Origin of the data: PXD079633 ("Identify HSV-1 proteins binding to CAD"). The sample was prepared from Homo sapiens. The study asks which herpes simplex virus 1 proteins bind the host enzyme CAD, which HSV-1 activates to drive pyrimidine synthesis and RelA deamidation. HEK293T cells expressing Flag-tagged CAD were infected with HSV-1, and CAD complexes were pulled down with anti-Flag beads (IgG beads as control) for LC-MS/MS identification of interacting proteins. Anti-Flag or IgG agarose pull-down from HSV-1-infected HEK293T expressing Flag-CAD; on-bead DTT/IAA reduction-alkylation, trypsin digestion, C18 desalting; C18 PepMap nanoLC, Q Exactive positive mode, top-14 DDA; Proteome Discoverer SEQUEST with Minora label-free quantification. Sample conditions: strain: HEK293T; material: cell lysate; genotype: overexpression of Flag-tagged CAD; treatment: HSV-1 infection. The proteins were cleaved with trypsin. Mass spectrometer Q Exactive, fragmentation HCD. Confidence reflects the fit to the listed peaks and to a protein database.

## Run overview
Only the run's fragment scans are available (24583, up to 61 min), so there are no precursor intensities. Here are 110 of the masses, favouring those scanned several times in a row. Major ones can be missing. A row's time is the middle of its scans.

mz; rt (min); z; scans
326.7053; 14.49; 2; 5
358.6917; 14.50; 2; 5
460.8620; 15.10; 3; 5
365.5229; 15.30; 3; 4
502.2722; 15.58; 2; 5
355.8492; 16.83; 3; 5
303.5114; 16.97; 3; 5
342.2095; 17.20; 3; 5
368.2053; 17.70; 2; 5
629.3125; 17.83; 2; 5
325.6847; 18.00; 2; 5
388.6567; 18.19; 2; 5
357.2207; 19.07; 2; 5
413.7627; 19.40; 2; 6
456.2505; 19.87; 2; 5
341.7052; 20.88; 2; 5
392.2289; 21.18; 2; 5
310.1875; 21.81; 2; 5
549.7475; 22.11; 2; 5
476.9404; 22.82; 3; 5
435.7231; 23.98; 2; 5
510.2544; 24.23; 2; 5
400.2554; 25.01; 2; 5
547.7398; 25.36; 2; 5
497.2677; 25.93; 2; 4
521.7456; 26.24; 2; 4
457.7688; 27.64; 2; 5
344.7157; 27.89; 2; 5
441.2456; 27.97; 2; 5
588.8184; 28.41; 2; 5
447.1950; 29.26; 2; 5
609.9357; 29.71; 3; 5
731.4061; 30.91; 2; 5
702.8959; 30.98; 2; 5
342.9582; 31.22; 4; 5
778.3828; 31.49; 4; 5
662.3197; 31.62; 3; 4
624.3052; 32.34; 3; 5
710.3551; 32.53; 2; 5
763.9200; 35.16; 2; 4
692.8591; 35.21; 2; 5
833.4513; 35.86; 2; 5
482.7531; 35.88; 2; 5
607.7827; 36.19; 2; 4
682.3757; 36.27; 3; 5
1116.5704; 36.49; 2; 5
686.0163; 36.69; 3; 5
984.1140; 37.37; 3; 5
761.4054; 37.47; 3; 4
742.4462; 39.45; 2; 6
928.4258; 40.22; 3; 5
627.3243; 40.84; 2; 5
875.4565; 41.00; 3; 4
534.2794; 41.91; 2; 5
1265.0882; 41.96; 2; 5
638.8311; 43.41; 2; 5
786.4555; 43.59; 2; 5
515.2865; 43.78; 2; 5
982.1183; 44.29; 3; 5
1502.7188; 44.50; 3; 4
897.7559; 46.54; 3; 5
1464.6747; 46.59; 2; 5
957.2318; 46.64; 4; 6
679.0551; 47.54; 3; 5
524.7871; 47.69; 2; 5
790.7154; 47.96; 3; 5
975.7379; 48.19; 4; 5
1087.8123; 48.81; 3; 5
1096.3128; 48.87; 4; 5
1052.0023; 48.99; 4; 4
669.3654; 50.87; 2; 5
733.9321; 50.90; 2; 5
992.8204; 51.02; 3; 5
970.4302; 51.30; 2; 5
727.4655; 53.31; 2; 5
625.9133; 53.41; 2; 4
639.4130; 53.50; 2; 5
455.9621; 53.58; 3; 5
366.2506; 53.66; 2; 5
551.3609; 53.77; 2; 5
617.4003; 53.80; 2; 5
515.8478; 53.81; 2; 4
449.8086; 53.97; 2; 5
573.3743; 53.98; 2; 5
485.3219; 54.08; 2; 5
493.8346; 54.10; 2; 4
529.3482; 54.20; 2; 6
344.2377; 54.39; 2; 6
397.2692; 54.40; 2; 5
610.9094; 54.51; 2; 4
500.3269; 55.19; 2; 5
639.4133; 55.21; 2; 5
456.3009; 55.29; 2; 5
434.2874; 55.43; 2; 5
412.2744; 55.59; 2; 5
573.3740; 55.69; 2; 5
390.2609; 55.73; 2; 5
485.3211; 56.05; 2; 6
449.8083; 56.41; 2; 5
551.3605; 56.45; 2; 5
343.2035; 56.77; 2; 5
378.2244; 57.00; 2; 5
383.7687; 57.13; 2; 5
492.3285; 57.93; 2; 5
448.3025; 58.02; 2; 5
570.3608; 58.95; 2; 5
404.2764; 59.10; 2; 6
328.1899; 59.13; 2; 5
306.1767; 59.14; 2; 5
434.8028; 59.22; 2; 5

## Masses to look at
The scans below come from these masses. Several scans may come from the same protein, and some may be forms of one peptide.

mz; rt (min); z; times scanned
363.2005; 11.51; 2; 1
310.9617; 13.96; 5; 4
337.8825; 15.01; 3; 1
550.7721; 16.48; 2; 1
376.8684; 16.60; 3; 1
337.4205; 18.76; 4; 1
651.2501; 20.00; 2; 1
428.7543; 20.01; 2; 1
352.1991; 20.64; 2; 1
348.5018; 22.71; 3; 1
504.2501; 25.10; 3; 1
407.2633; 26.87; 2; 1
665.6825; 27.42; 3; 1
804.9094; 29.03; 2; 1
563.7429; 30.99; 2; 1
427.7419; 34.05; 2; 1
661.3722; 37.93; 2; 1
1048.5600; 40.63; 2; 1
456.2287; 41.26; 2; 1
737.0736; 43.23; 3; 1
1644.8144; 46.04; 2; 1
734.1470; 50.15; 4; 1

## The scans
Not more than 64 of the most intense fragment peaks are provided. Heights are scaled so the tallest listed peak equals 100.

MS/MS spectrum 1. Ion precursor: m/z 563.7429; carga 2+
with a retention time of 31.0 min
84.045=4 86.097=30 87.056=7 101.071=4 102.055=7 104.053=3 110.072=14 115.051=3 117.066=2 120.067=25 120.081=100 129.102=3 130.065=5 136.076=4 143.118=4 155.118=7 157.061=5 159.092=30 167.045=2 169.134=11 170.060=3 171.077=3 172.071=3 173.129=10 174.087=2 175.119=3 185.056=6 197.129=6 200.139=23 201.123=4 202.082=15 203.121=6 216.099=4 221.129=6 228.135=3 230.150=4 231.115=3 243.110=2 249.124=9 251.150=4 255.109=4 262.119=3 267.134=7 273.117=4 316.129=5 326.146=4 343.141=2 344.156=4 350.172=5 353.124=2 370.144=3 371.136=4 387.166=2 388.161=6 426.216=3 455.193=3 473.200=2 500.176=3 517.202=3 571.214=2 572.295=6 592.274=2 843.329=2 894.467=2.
Ranking:
1. SNWEAGNTFT, probability 99%
Peak annotations:
- immonium E-H2O, 84.045
- immonium N, 87.056
- y(1)-H2O, 102.055
- y(1), 120.067
- immonium F, 120.081
- immonium W, 159.092
- internal GN, 172.071
- a(2), 174.087
- b(2)-NH3, 185.056
- b(2), 202.082
- internal NT, 216.099
- internal AGN, 243.110
- y(2)-H2O, 249.124
- internal GNT-H2O, 255.109
- y(2), 267.134
- internal GNT, 273.117
- internal WE, 316.129
- internal AGNT, 344.156
- y(3)-H2O, 350.172
- b(3)-NH3, 371.136
- internal WEA, 387.166
- b(3), 388.161
- b(4)-NH3, 500.176
- b(4), 517.202
- b(5)-NH3, 571.214
- y(6)-H2O, 592.274
- b(8)-NH3, 843.329

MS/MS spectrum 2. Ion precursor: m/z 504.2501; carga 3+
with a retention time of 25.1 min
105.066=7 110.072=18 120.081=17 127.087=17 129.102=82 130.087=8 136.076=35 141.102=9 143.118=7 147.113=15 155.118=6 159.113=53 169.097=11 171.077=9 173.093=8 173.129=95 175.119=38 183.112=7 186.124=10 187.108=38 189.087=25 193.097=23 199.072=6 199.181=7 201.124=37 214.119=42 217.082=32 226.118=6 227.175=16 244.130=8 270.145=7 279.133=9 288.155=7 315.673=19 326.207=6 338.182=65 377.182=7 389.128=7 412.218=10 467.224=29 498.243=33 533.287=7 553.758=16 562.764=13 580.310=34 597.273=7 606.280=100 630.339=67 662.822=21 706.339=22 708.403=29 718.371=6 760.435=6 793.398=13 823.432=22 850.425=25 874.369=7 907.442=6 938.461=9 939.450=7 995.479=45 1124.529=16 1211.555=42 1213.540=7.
Ranking:
1. VSISEGDDKIEYR, probability 99%
Peak annotations:
- immonium Y, 136.076
- a(2), 159.113
- b(2)-H2O, 169.097
- internal SI-CO, 173.129
- y(1), 175.119
- internal SI-H2O, 183.112
- b(2), 187.108
- internal SE-CO, 189.087
- internal SE-H2O, 199.072
- internal SI, 201.124
- internal SE, 217.082
- internal DK, 244.130
- internal SIS-H2O, 270.145
- internal SIS, 288.155
- y(2), 338.182
- internal SEGD, 389.128
- y(6)++, 412.218
- y(3), 467.224
- y(8)++, 498.243
- y(9)-H2O++, 553.758
- y(9)++, 562.764
- y(4), 580.310
- y(10)-H2O++, 597.273
- y(10)++, 606.280
- y(11)++, 662.822
- y(12)++, 706.339
- y(5), 708.403
- y(6), 823.432
- y(7), 938.461
- y(8), 995.479
- y(9), 1124.529
- y(10), 1211.555

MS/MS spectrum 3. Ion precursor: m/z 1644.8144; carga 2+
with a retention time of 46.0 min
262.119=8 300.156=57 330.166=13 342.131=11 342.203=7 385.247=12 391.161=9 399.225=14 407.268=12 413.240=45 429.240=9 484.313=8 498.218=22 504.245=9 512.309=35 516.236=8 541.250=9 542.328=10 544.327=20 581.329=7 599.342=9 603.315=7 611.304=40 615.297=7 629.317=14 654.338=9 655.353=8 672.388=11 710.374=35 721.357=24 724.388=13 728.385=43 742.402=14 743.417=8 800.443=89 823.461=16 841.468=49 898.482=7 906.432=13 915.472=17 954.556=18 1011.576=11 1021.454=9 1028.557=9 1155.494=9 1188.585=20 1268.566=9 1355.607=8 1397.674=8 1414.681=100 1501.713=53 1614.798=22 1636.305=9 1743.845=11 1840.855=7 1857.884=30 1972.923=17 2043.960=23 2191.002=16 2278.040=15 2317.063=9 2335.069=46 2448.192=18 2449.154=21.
Ranking:
1. ADIIVSELLGSFADNELSPEC[Carbamidomethyl]LDGAQHFLK, probability 99%
Peak annotations:
- b(3), 300.156
- internal SEL, 330.166
- internal DII, 342.203
- a(4), 385.247
- y(3), 407.268
- b(4), 413.240
- a(5), 484.313
- b(5), 512.309
- y(4), 544.327
- b(6)-H2O, 581.329
- b(6), 599.342
- y(5)-NH3, 655.353
- y(5), 672.388
- b(7)-H2O, 710.374
- b(7), 728.385
- y(6), 743.417
- y(7), 800.443
- b(8)-H2O, 823.461
- b(8), 841.468
- y(8), 915.472
- b(9), 954.556
- b(10), 1011.576
- y(9), 1028.557
- y(10), 1188.585
- y(12), 1414.681
- y(13), 1501.713
- y(14), 1614.798
- precursor-NH3++, 1636.305
- y(15), 1743.845
- y(16)-NH3, 1840.855
- y(16), 1857.884
- y(17), 1972.923
- y(18), 2043.960
- y(19), 2191.002
- y(20), 2278.040
- y(21)-H2O, 2317.063
- y(21), 2335.069

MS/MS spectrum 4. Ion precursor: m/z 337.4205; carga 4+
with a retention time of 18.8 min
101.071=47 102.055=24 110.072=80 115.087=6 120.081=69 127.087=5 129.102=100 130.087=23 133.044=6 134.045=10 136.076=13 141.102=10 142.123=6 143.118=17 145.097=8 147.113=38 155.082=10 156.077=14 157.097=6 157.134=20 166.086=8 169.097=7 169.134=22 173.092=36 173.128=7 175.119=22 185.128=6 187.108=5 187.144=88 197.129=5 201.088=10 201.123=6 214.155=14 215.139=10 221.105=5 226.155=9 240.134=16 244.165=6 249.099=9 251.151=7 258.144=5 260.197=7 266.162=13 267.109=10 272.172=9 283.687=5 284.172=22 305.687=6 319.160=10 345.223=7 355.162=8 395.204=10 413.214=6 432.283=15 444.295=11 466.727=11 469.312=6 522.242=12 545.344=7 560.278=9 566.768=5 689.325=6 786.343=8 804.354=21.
Ranking:
1. TLAEKDEFEHK, probability 99%
Peak annotations:
- immonium E, 102.055
- immonium H, 110.072
- immonium F, 120.081
- y(1)-H2O, 129.102
- y(1)-NH3, 130.087
- y(1), 147.113
- internal LA-CO, 157.134
- internal AE-CO, 173.092
- internal LA, 185.128
- a(2), 187.144
- b(2)-H2O, 197.129
- internal AE, 201.088
- b(2), 215.139
- internal EK-H2O, 240.134
- internal EH-H2O, 249.099
- internal EK, 258.144
- y(2)-H2O, 266.162
- internal EH, 267.109
- y(2), 284.172
- y(3)-H2O, 395.204
- y(3), 413.214
- y(7)++, 466.727
- y(8)-H2O++, 522.242
- y(4), 560.278
- y(9)++, 566.768
- y(5), 689.325
- y(6)-H2O, 786.343
- y(6), 804.354

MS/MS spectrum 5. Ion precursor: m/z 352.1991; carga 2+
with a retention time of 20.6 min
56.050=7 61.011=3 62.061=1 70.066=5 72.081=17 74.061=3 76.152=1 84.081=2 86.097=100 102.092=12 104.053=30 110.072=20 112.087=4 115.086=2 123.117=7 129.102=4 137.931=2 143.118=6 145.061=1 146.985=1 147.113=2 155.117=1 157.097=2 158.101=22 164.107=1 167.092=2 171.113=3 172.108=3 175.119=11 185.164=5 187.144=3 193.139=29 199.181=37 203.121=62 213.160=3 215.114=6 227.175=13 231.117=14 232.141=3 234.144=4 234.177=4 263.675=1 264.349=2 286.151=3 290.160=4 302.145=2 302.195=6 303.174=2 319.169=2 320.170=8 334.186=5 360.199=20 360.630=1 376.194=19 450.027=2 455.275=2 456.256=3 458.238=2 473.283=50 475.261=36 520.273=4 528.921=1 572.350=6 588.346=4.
Ranking:
1. MVLGAGR, probability 99%
Peak annotations:
- immonium V, 72.081
- immonium L/I, 86.097
- immonium M, 104.053
- immonium R-NH3, 112.087
- internal LG-CO, 143.118
- internal LG, 171.113
- y(1), 175.119
- internal VL-CO, 185.164
- a(2), 203.121
- internal VL, 213.160
- y(2)-NH3, 215.114
- b(2), 231.117
- y(2), 232.141
- y(3)-NH3, 286.151
- y(3), 303.174
- y(4), 360.199
- y(5)-NH3, 456.256
- y(5), 473.283
- y(6), 572.350

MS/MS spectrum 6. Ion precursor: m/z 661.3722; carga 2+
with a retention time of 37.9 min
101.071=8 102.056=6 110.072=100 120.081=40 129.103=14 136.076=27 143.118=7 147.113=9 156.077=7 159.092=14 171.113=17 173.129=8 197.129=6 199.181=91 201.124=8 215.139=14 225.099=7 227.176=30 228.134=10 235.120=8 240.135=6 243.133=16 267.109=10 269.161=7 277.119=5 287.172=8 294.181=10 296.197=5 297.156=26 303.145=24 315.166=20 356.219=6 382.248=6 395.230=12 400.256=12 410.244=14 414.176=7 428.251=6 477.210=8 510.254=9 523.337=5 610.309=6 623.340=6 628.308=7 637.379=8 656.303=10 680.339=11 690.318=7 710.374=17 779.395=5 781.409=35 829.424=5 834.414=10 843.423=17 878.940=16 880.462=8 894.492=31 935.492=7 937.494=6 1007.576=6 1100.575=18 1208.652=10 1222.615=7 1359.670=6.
Ranking:
1. IGGSILASLDTFK, probability 99%
Peak annotations:
- immonium F, 120.081
- y(1)-H2O, 129.103
- a(2), 143.118
- y(1), 147.113
- b(2), 171.113
- b(3), 228.134
- a(4), 287.172
- y(2), 294.181
- b(4)-H2O, 297.156
- b(4), 315.166
- y(3), 395.230
- a(5), 400.256
- b(5)-H2O, 410.244
- b(5), 428.251
- y(4), 510.254
- y(5), 623.340
- y(6), 710.374
- y(7), 781.409
- y(8), 894.492
- y(9), 1007.576
- y(12), 1208.652

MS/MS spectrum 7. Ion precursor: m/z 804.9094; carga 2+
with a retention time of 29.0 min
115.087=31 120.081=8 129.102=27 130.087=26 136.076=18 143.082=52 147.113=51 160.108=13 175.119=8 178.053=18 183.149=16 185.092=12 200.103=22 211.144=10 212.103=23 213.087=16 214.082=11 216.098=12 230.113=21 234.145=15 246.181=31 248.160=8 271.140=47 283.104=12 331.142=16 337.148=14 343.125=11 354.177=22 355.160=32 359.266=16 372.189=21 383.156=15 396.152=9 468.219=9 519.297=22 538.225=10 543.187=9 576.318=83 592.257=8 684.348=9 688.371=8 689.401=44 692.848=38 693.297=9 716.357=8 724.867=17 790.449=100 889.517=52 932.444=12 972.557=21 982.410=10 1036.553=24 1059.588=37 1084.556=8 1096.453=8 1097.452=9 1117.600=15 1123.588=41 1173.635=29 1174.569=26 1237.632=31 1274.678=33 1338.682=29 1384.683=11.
Ranking:
1. AAQTNSM[Oxidation]VTLGC[Carbamidomethyl]LVK, probability 99%
Peak annotations:
- a(2), 115.087
- y(1)-H2O, 129.102
- y(1)-NH3, 130.087
- b(2), 143.082
- y(1), 147.113
- internal AQ, 200.103
- internal QT-H2O, 212.103
- internal TN, 216.098
- internal QT, 230.113
- y(2), 246.181
- b(3), 271.140
- internal LGC[Carbamidomethyl], 331.142
- b(4)-H2O, 354.177
- b(4)-NH3, 355.160
- y(3), 359.266
- b(4), 372.189
- b(5)-H2O, 468.219
- y(4), 519.297
- y(5), 576.318
- y(6), 689.401
- y(13)-H2O++, 724.867
- y(7), 790.449
- y(8), 889.517
- y(9)-CH4SO, 972.557
- y(9), 1036.553
- y(10)-CH4SO, 1059.588
- y(10), 1123.588
- y(11)-CH4SO, 1173.635
- y(11), 1237.632
- y(12)-CH4SO, 1274.678
- y(12), 1338.682

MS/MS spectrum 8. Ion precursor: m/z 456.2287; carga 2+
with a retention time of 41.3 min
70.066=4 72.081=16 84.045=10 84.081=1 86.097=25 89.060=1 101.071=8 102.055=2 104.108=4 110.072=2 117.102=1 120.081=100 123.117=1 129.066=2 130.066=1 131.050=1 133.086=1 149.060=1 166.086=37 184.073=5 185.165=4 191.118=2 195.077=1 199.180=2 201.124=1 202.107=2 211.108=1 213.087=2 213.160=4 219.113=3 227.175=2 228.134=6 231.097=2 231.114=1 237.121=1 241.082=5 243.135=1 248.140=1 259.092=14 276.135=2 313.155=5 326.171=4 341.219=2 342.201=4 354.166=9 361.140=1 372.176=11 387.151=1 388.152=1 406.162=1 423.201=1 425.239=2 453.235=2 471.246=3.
Ranking:
1. EEIVQFF, probability 95%
Peak annotations:
- immonium V, 72.081
- immonium E-H2O, 84.045
- immonium L/I, 86.097
- immonium Q, 101.071
- a(1), 102.055
- immonium F, 120.081
- y(1), 166.086
- internal IV-CO, 185.165
- internal IV, 213.160
- internal VQ, 228.134
- a(2), 231.097
- b(2)-H2O, 241.082
- internal EI, 243.135
- internal QF-CO, 248.140
- b(2), 259.092
- internal QF, 276.135
- y(2), 313.155
- internal IVQ, 341.219
- internal EIV, 342.201
- b(3)-H2O, 354.166
- b(3), 372.176
- y(3)-H2O, 423.201
- b(4)-H2O, 453.235
- b(4), 471.246

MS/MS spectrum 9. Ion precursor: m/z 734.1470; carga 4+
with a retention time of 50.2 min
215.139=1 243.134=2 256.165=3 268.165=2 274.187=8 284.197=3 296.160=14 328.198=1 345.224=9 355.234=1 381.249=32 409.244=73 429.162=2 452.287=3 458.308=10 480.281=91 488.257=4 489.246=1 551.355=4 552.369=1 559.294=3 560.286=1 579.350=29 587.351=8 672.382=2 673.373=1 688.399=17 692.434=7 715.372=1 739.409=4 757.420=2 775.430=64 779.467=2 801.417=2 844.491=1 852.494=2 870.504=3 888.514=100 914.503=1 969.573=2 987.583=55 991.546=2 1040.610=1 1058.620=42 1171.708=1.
Ranking:
1. VGAGAPVYMAAVLEYLTAEILELAGNAAR, probability 60%
Peak annotations:
- y(5), 488.257
- y(6), 559.294
- y(7), 672.382
- b(8), 715.372
- y(8), 801.417
- y(9), 914.503

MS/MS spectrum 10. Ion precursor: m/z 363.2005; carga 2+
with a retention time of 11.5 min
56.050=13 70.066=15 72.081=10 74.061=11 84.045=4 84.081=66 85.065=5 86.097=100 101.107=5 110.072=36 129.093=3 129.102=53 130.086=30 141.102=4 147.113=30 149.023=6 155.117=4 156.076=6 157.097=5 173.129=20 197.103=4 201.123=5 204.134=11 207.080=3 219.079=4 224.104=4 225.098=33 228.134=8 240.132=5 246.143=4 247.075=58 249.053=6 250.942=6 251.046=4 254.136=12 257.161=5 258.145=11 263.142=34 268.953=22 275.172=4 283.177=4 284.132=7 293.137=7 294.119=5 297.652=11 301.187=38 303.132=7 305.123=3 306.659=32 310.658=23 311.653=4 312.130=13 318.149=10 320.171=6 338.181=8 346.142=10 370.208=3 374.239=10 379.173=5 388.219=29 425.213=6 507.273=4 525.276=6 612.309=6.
Ranking:
1. LSHSPGK, probability 99%
Peak annotations:
- immonium P, 70.066
- immonium K-NH3, 84.081
- immonium L/I, 86.097
- immonium K, 101.107
- immonium H, 110.072
- y(1)-H2O, 129.102
- y(1)-NH3, 130.086
- y(1), 147.113
- a(2), 173.129
- internal SH-CO, 197.103
- b(2), 201.123
- y(2), 204.134
- internal SH, 225.098
- y(5)-H2O++, 254.136
- y(5)++, 263.142
- y(3)-H2O, 283.177
- internal SHS-H2O, 294.119
- y(6)-H2O++, 297.652
- y(3), 301.187
- y(6)++, 306.659
- internal SHS, 312.130
- b(3)-H2O, 320.171
- b(3), 338.181
- y(4)-H2O, 370.208
- internal HSPG, 379.173
- y(4), 388.219
- b(4), 425.213
- y(5), 525.276
- y(6), 612.309

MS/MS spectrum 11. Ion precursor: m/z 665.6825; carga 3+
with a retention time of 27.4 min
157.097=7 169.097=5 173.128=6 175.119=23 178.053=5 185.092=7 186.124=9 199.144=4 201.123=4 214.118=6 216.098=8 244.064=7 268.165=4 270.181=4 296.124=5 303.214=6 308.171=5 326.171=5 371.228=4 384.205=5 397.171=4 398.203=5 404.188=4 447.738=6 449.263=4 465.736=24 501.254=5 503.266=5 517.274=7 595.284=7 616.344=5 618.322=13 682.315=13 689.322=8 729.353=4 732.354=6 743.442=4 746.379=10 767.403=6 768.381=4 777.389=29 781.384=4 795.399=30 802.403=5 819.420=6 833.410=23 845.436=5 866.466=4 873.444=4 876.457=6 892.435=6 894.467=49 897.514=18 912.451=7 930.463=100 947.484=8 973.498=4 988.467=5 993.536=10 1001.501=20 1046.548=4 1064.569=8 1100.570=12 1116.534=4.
Ranking: no peptide assigned
A peptide near this m/z would explain some peaks: NVQDAIADAEQR, charge 2, m/z 665.32; its peaks: y(1) 175.119, b(2) 214.118, y(6) 689.322, y(7) 802.403, y(8) 873.444, y(9) 988.467, y(10) 1116.534

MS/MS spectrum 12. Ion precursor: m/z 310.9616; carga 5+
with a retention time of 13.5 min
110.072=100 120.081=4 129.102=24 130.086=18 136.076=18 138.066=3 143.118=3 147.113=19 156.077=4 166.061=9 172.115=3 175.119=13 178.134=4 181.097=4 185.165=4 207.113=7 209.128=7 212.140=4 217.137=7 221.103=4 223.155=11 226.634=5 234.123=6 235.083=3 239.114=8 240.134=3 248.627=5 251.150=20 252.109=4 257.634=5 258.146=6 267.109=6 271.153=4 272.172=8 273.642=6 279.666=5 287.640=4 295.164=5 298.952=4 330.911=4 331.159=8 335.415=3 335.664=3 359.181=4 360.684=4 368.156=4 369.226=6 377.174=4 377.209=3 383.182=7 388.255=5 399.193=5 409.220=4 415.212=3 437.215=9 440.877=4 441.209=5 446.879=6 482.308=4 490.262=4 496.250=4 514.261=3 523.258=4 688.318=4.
Ranking:
1. VLHEGLHNHHTEK, probability 99%
Peak annotations:
- immonium H, 110.072
- y(1)-H2O, 129.102
- y(1)-NH3, 130.086
- y(1), 147.113
- a(2), 185.165
- b(4)++, 240.134
- y(4)-H2O++, 248.627
- y(4)++, 257.634
- y(2)-H2O, 258.146
- internal HTE, 368.156
- y(6)++, 383.182
- internal LHEG, 437.215
- y(11)+++, 446.879
- y(4)-H2O, 496.250
- y(4), 514.261

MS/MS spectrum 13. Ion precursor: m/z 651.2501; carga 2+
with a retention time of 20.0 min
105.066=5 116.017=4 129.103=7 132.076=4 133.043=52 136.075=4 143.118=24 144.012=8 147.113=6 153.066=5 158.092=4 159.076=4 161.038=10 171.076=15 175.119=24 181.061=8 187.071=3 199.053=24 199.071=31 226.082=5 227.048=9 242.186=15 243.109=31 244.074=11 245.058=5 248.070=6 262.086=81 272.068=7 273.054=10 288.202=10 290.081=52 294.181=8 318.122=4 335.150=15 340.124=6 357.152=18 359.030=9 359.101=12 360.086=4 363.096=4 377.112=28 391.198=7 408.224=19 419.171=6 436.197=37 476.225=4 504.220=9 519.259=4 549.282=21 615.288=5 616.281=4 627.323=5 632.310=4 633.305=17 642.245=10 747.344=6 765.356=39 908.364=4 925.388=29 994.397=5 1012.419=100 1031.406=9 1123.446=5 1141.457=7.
Ranking:
1. C[Carbamidomethyl]ESC[Carbamidomethyl]DTLTC[Carbamidomethyl]R, probability 99%
Peak annotations:
- a(1), 133.043
- y(1)-NH3, 158.092
- y(1), 175.119
- internal SC[Carbamidomethyl], 248.070
- a(2), 262.086
- b(2)-H2O, 272.068
- b(2), 290.081
- y(2)-NH3, 318.122
- y(2), 335.150
- b(3)-H2O, 359.101
- internal SC[Carbamidomethyl]D, 363.096
- b(3), 377.112
- y(3)-NH3, 419.171
- y(3), 436.197
- y(4), 549.282
- y(5)-NH3, 633.305
- precursor-H2O++, 642.245
- y(6)-H2O, 747.344
- y(6), 765.356
- y(7)-NH3, 908.364
- y(7), 925.388
- y(8), 1012.419
- y(9)-H2O, 1123.446
- y(9), 1141.457

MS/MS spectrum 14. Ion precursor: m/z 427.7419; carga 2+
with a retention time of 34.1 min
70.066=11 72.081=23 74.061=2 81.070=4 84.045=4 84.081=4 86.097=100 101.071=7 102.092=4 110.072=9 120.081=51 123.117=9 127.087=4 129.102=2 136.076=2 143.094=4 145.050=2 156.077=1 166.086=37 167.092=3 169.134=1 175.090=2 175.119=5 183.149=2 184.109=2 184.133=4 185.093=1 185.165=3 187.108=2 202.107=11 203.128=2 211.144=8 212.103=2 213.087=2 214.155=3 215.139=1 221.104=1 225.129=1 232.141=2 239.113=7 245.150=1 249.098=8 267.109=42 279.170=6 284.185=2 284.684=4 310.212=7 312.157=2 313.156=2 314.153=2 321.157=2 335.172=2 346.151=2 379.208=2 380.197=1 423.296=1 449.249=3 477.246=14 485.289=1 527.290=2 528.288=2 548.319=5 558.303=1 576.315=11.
Ranking:
1. HEPLVLF, probability 85%
Peak annotations:
- immonium P, 70.066
- immonium V, 72.081
- immonium E-H2O, 84.045
- immonium L/I, 86.097
- immonium H, 110.072
- immonium F, 120.081
- y(1), 166.086
- y(1) iso1, 167.092
- internal PL-CO, 183.149
- internal PL, 211.144
- a(2), 239.113
- b(2)-H2O, 249.098
- b(2), 267.109
- y(2), 279.170
- internal PLV, 310.212
- b(3)-H2O, 346.151
- internal PLVL, 423.296
- a(4), 449.249
- b(4), 477.246
- a(5), 548.319
- b(5)-H2O, 558.303
- b(5), 576.315

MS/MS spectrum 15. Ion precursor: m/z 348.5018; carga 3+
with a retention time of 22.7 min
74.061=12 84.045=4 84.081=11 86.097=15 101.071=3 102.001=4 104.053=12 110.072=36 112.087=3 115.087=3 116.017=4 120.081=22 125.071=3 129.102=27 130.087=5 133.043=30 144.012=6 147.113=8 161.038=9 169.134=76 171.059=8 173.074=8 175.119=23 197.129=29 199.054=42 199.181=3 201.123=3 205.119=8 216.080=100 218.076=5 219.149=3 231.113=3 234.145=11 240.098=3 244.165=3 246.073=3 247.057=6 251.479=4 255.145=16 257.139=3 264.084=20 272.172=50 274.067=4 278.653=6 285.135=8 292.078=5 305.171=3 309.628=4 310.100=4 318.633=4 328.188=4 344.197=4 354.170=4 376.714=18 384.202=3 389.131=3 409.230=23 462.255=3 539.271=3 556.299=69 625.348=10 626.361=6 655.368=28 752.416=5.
Ranking:
1. C[Carbamidomethyl]MPVFHPR, probability 99%
Peak annotations:
- immonium M, 104.053
- immonium H, 110.072
- immonium R-NH3, 112.087
- immonium F, 120.081
- a(1), 133.043
- internal PV-CO, 169.134
- y(1), 175.119
- internal PV, 197.129
- y(3)++, 205.119
- y(6)+++, 251.479
- y(2)-NH3, 255.145
- internal FH-CO, 257.139
- a(2), 264.084
- y(2), 272.172
- b(2)-H2O, 274.067
- y(4)++, 278.653
- internal FH, 285.135
- b(2), 292.078
- y(5)++, 328.188
- internal PVF, 344.197
- y(6)++, 376.714
- internal VFH, 384.202
- b(3), 389.131
- y(3), 409.230
- y(4)-NH3, 539.271
- y(4), 556.299
- y(5), 655.368
- y(6), 752.416

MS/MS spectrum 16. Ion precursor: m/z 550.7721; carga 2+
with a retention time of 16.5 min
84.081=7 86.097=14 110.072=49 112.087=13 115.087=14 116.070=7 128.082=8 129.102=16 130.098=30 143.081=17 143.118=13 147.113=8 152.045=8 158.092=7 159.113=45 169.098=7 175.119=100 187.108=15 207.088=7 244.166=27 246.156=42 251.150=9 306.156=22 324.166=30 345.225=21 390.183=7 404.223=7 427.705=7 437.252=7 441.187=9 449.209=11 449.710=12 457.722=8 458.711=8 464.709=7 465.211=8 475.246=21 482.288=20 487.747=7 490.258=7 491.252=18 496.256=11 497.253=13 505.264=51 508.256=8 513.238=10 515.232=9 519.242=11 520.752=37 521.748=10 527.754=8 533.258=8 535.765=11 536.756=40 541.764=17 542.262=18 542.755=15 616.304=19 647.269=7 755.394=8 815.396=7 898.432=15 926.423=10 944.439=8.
Ranking:
1. ADVAQPDQTR, probability 98%
Peak annotations:
- immonium R-NH3, 112.087
- y(1)-NH3, 158.092
- y(1), 175.119
- y(3), 404.223
- y(4), 519.242
- precursor-H2O++, 541.764
- precursor-NH3++, 542.262
- y(5), 616.304
- y(7), 815.396
- b(9), 926.423

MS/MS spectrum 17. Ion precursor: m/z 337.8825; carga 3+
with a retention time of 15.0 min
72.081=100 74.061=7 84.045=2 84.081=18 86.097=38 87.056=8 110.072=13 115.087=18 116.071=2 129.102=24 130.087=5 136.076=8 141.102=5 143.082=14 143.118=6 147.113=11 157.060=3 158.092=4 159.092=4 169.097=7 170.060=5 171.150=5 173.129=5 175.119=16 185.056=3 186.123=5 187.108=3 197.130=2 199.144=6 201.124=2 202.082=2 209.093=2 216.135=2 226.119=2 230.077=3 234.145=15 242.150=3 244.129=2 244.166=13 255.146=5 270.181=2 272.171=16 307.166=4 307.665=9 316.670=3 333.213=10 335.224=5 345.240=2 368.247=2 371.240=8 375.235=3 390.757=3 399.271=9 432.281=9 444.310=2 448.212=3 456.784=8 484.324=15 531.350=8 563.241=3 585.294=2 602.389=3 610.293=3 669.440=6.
Ranking:
1. VDKK[Carbamidomethyl]IVPR, probability 75%
Peak annotations:
- immonium V, 72.081
- immonium K-NH3, 84.081
- immonium L/I, 86.097
- y(1)-NH3, 158.092
- y(1), 175.119
- y(3)++, 186.123
- a(2), 187.108
- internal VP, 197.130
- internal DK-CO, 216.135
- internal DK, 244.129
- y(2)-NH3, 255.146
- y(2), 272.171
- y(5)++, 335.224
- y(3), 371.240
- y(6)-NH3++, 390.757
- y(6)++, 399.271
- y(7)++, 456.784
- y(4), 484.324
- y(5), 669.440

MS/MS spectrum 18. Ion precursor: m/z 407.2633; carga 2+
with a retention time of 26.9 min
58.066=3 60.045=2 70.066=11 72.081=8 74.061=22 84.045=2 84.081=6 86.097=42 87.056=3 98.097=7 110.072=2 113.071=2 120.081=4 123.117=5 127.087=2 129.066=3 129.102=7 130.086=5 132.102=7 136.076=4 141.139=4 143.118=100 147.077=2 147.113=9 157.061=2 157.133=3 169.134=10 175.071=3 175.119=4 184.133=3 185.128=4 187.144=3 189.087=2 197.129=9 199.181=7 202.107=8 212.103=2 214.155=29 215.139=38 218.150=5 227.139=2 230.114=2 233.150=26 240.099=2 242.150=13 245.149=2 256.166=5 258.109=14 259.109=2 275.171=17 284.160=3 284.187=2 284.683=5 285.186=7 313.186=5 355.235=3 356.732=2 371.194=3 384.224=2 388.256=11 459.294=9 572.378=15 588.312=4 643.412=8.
Ranking:
1. [Carbamidomethyl]-AIIALQK, probability 85%
Peak annotations:
- immonium Q-NH3, 84.045
- immonium K-NH3, 84.081
- immonium L/I, 86.097
- b(1), 129.066
- y(1)-H2O, 129.102
- y(1)-NH3, 130.086
- y(1), 147.113
- a(2), 214.155
- b(2), 242.150
- y(2), 275.171
- internal ALQ, 313.186
- b(3), 355.235
- y(3), 388.256
- y(4), 459.294
- y(5), 572.378

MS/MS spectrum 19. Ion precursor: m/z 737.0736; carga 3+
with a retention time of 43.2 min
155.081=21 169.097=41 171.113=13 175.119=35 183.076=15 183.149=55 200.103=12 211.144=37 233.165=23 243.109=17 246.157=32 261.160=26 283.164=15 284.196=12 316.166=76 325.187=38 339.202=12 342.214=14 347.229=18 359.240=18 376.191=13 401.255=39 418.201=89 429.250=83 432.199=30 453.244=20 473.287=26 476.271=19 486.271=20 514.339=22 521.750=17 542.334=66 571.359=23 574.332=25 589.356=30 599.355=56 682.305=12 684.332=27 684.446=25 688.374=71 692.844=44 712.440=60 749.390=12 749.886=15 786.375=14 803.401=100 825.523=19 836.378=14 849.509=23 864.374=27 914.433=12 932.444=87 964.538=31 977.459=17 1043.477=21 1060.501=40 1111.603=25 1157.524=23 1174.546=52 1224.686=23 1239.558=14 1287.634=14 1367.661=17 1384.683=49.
Ranking:
1. LGLPAFLLPLNQEDNTNLAR, probability 99%
Peak annotations:
- internal PA, 169.097
- b(2), 171.113
- y(1), 175.119
- internal LP-CO, 183.149
- internal LP, 211.144
- internal FL-CO, 233.165
- internal NQ, 243.109
- y(2), 246.157
- internal FL, 261.160
- b(3), 284.196
- internal PAF, 316.166
- internal PLN, 325.187
- internal GLPA, 339.202
- y(3)-NH3, 342.214
- y(3), 359.240
- internal LPAF, 429.250
- internal PLNQ, 453.244
- y(4), 473.287
- y(9)-H2O++, 521.750
- internal PAFLL, 542.334
- a(6), 571.359
- y(5), 574.332
- b(6), 599.355
- y(12)-NH3++, 684.332
- a(7), 684.446
- y(6), 688.374
- y(12)++, 692.844
- b(7), 712.440
- y(13)++, 749.390
- y(13)++ iso1, 749.886
- y(7)-NH3, 786.375
- y(7), 803.401
- b(8), 825.523
- y(8)-H2O, 914.433
- y(8), 932.444
- y(9)-NH3, 1043.477
- y(9), 1060.501
- y(10)-NH3, 1157.524
- y(10), 1174.546
- y(11), 1287.634
- y(12)-NH3, 1367.661
- y(12), 1384.683

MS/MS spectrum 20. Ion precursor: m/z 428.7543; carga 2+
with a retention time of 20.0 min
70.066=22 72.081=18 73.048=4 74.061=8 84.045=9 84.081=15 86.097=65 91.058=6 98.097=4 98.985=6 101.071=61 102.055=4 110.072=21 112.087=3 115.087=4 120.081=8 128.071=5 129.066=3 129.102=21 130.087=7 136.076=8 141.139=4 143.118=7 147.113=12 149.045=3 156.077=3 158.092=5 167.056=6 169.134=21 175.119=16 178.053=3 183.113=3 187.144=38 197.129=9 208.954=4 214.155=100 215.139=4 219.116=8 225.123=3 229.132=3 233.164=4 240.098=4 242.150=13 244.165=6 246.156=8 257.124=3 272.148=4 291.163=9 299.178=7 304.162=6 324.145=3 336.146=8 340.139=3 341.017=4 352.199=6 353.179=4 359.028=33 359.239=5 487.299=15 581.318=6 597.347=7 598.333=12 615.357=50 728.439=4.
Ranking:
1. [Carbamidomethyl]-AIQQLAR, probability 90%
Peak annotations:
- immonium Q-NH3, 84.045
- immonium L/I, 86.097
- a(1), 101.071
- immonium R-NH3, 112.087
- b(1), 129.066
- y(1)-NH3, 158.092
- y(1), 175.119
- a(2), 214.155
- y(2)-NH3, 229.132
- b(2), 242.150
- y(2), 246.156
- internal QQ, 257.124
- b(3)-H2O, 352.199
- b(3)-NH3, 353.179
- y(3), 359.239
- y(4), 487.299
- y(5)-NH3, 598.333
- y(5), 615.357
- y(6), 728.439

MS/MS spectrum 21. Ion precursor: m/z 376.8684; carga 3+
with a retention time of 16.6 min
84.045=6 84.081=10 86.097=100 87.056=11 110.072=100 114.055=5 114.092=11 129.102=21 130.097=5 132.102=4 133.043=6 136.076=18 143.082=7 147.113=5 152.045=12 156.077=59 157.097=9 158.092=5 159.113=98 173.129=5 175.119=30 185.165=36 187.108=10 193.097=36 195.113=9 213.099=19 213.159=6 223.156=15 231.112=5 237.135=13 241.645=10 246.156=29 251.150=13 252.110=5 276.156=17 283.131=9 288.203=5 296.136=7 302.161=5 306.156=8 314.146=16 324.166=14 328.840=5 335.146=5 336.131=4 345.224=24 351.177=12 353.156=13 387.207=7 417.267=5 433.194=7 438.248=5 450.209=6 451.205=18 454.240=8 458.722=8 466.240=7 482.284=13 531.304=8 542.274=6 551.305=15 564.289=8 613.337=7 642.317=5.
Ranking:
1. VLTNHIHTGH, probability 99%
Peak annotations:
- immonium L/I, 86.097
- immonium N, 87.056
- immonium H, 110.072
- y(1), 156.077
- a(2), 185.165
- y(2), 213.099
- b(2), 213.159
- y(3)-H2O, 296.136
- y(3), 314.146
- internal TNH-H2O, 335.146
- y(6)++, 351.177
- internal TNH, 353.156
- y(4)-H2O, 433.194
- y(8)-NH3++, 450.209
- y(4), 451.205
- y(8)++, 458.722
- internal LTNH, 466.240
- y(5), 564.289

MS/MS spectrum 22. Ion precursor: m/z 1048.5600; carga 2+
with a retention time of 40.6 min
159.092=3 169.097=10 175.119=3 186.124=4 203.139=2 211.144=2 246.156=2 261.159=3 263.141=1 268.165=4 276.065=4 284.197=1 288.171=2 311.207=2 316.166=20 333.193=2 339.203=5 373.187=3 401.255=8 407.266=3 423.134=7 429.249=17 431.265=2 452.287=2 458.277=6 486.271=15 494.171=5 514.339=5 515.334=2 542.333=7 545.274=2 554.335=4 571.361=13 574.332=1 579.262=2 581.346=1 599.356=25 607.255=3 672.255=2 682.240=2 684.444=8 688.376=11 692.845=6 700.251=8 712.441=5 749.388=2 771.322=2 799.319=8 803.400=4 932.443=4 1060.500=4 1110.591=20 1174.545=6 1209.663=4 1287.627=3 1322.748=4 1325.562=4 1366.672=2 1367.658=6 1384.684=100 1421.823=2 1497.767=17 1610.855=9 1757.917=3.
Against scan 19, this peptide measures about 113.09 Da lighter. The peaks in common include scan 19's y(7), y(8), y(9), y(10), y(11), y(12), y(12)++ and y(13)++. Moved by the same mass: scan 19's b(6) to 486.271 (b(5) here), b(7) to 599.356 (b(6) here), b(8) to 712.441 (b(7) here).
Ranking:
1. GLPAFLLPLNQEDNTNLAR, probability 99%
Peak annotations:
- internal PA, 169.097
- y(1), 175.119
- internal LP, 211.144
- y(2), 246.156
- internal FL, 261.159
- b(3), 268.165
- a(4), 311.207
- internal PAF, 316.166
- b(4), 339.203
- internal LPAF, 429.249
- a(5), 458.277
- b(5), 486.271
- internal PAFLL, 542.333
- a(6), 571.361
- y(5), 574.332
- y(10)-NH3++, 579.262
- b(6)-H2O, 581.346
- b(6), 599.356
- a(7), 684.444
- y(6), 688.376
- y(12)++, 692.845
- b(7), 712.441
- y(13)++, 749.388
- y(7), 803.400
- y(8), 932.443
- y(9), 1060.500
- y(10), 1174.545
- y(11), 1287.627
- y(12)-H2O, 1366.672
- y(12)-NH3, 1367.658
- y(12), 1384.684
- y(13), 1497.767
- y(14), 1610.855
- y(15), 1757.917

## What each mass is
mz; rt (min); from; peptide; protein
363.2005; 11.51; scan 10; LSHSPGK; -
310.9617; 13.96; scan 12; VLHEGLHNHHTEK; -
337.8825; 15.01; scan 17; VDKK[Carbamidomethyl]IVPR (uncertain); -
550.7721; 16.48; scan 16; ADVAQPDQTR; FBL
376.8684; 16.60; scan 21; VLTNHIHTGH; PRMT5
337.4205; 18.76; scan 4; TLAEKDEFEHK; HSPA1A
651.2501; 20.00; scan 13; C[Carbamidomethyl]ESC[Carbamidomethyl]DTLTC[Carbamidomethyl]R; TRIM28
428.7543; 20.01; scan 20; [Carbamidomethyl]-AIQQLAR; -
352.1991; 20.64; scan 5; MVLGAGR; PRMT5
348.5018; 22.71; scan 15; C[Carbamidomethyl]MPVFHPR; PRMT5
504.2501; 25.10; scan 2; VSISEGDDKIEYR; FBL
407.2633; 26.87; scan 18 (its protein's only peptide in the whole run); [Carbamidomethyl]-AIIALQK; UBAP1L (rests on one peptide)
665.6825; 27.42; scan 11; unlabelled; -
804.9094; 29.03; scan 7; AAQTNSM[Oxidation]VTLGC[Carbamidomethyl]LVK; -
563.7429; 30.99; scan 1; SNWEAGNTFT; -
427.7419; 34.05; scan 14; HEPLVLF; TRIM28
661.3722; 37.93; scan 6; IGGSILASLDTFK; ACTR1B (or a close relative)
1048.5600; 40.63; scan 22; GLPAFLLPLNQEDNTNLAR; PRMT5
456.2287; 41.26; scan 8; EEIVQFF; HNRNPH1 (or a close relative)
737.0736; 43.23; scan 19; LGLPAFLLPLNQEDNTNLAR; PRMT5
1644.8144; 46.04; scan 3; ADIIVSELLGSFADNELSPEC[Carbamidomethyl]LDGAQHFLK; PRMT5
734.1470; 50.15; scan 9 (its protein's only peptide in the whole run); VGAGAPVYMAAVLEYLTAEILELAGNAAR (uncertain); H2AC18 (or a close relative), if the peptide is right (rests on one peptide)

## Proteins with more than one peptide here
- Scans 2 and 16: 2 peptides of rRNA 2'-O-methyltransferase fibrillarin (FBL, P22087). These scans cover residues 123-135 and 235-244 of its 321 residues.
- Scans 3, 5, 15, 19, 21 and 22: 6 peptides of Protein arginine N-methyltransferase 5 (PRMT5, O14744). These scans cover residues 42-49, 117-146, 362-368 and 429-458 of its 637 residues.
- Scans 13 and 14: 2 peptides of Transcription intermediary factor 1-beta (TRIM28, Q13263). These scans cover residues 214-230 of its 835 residues.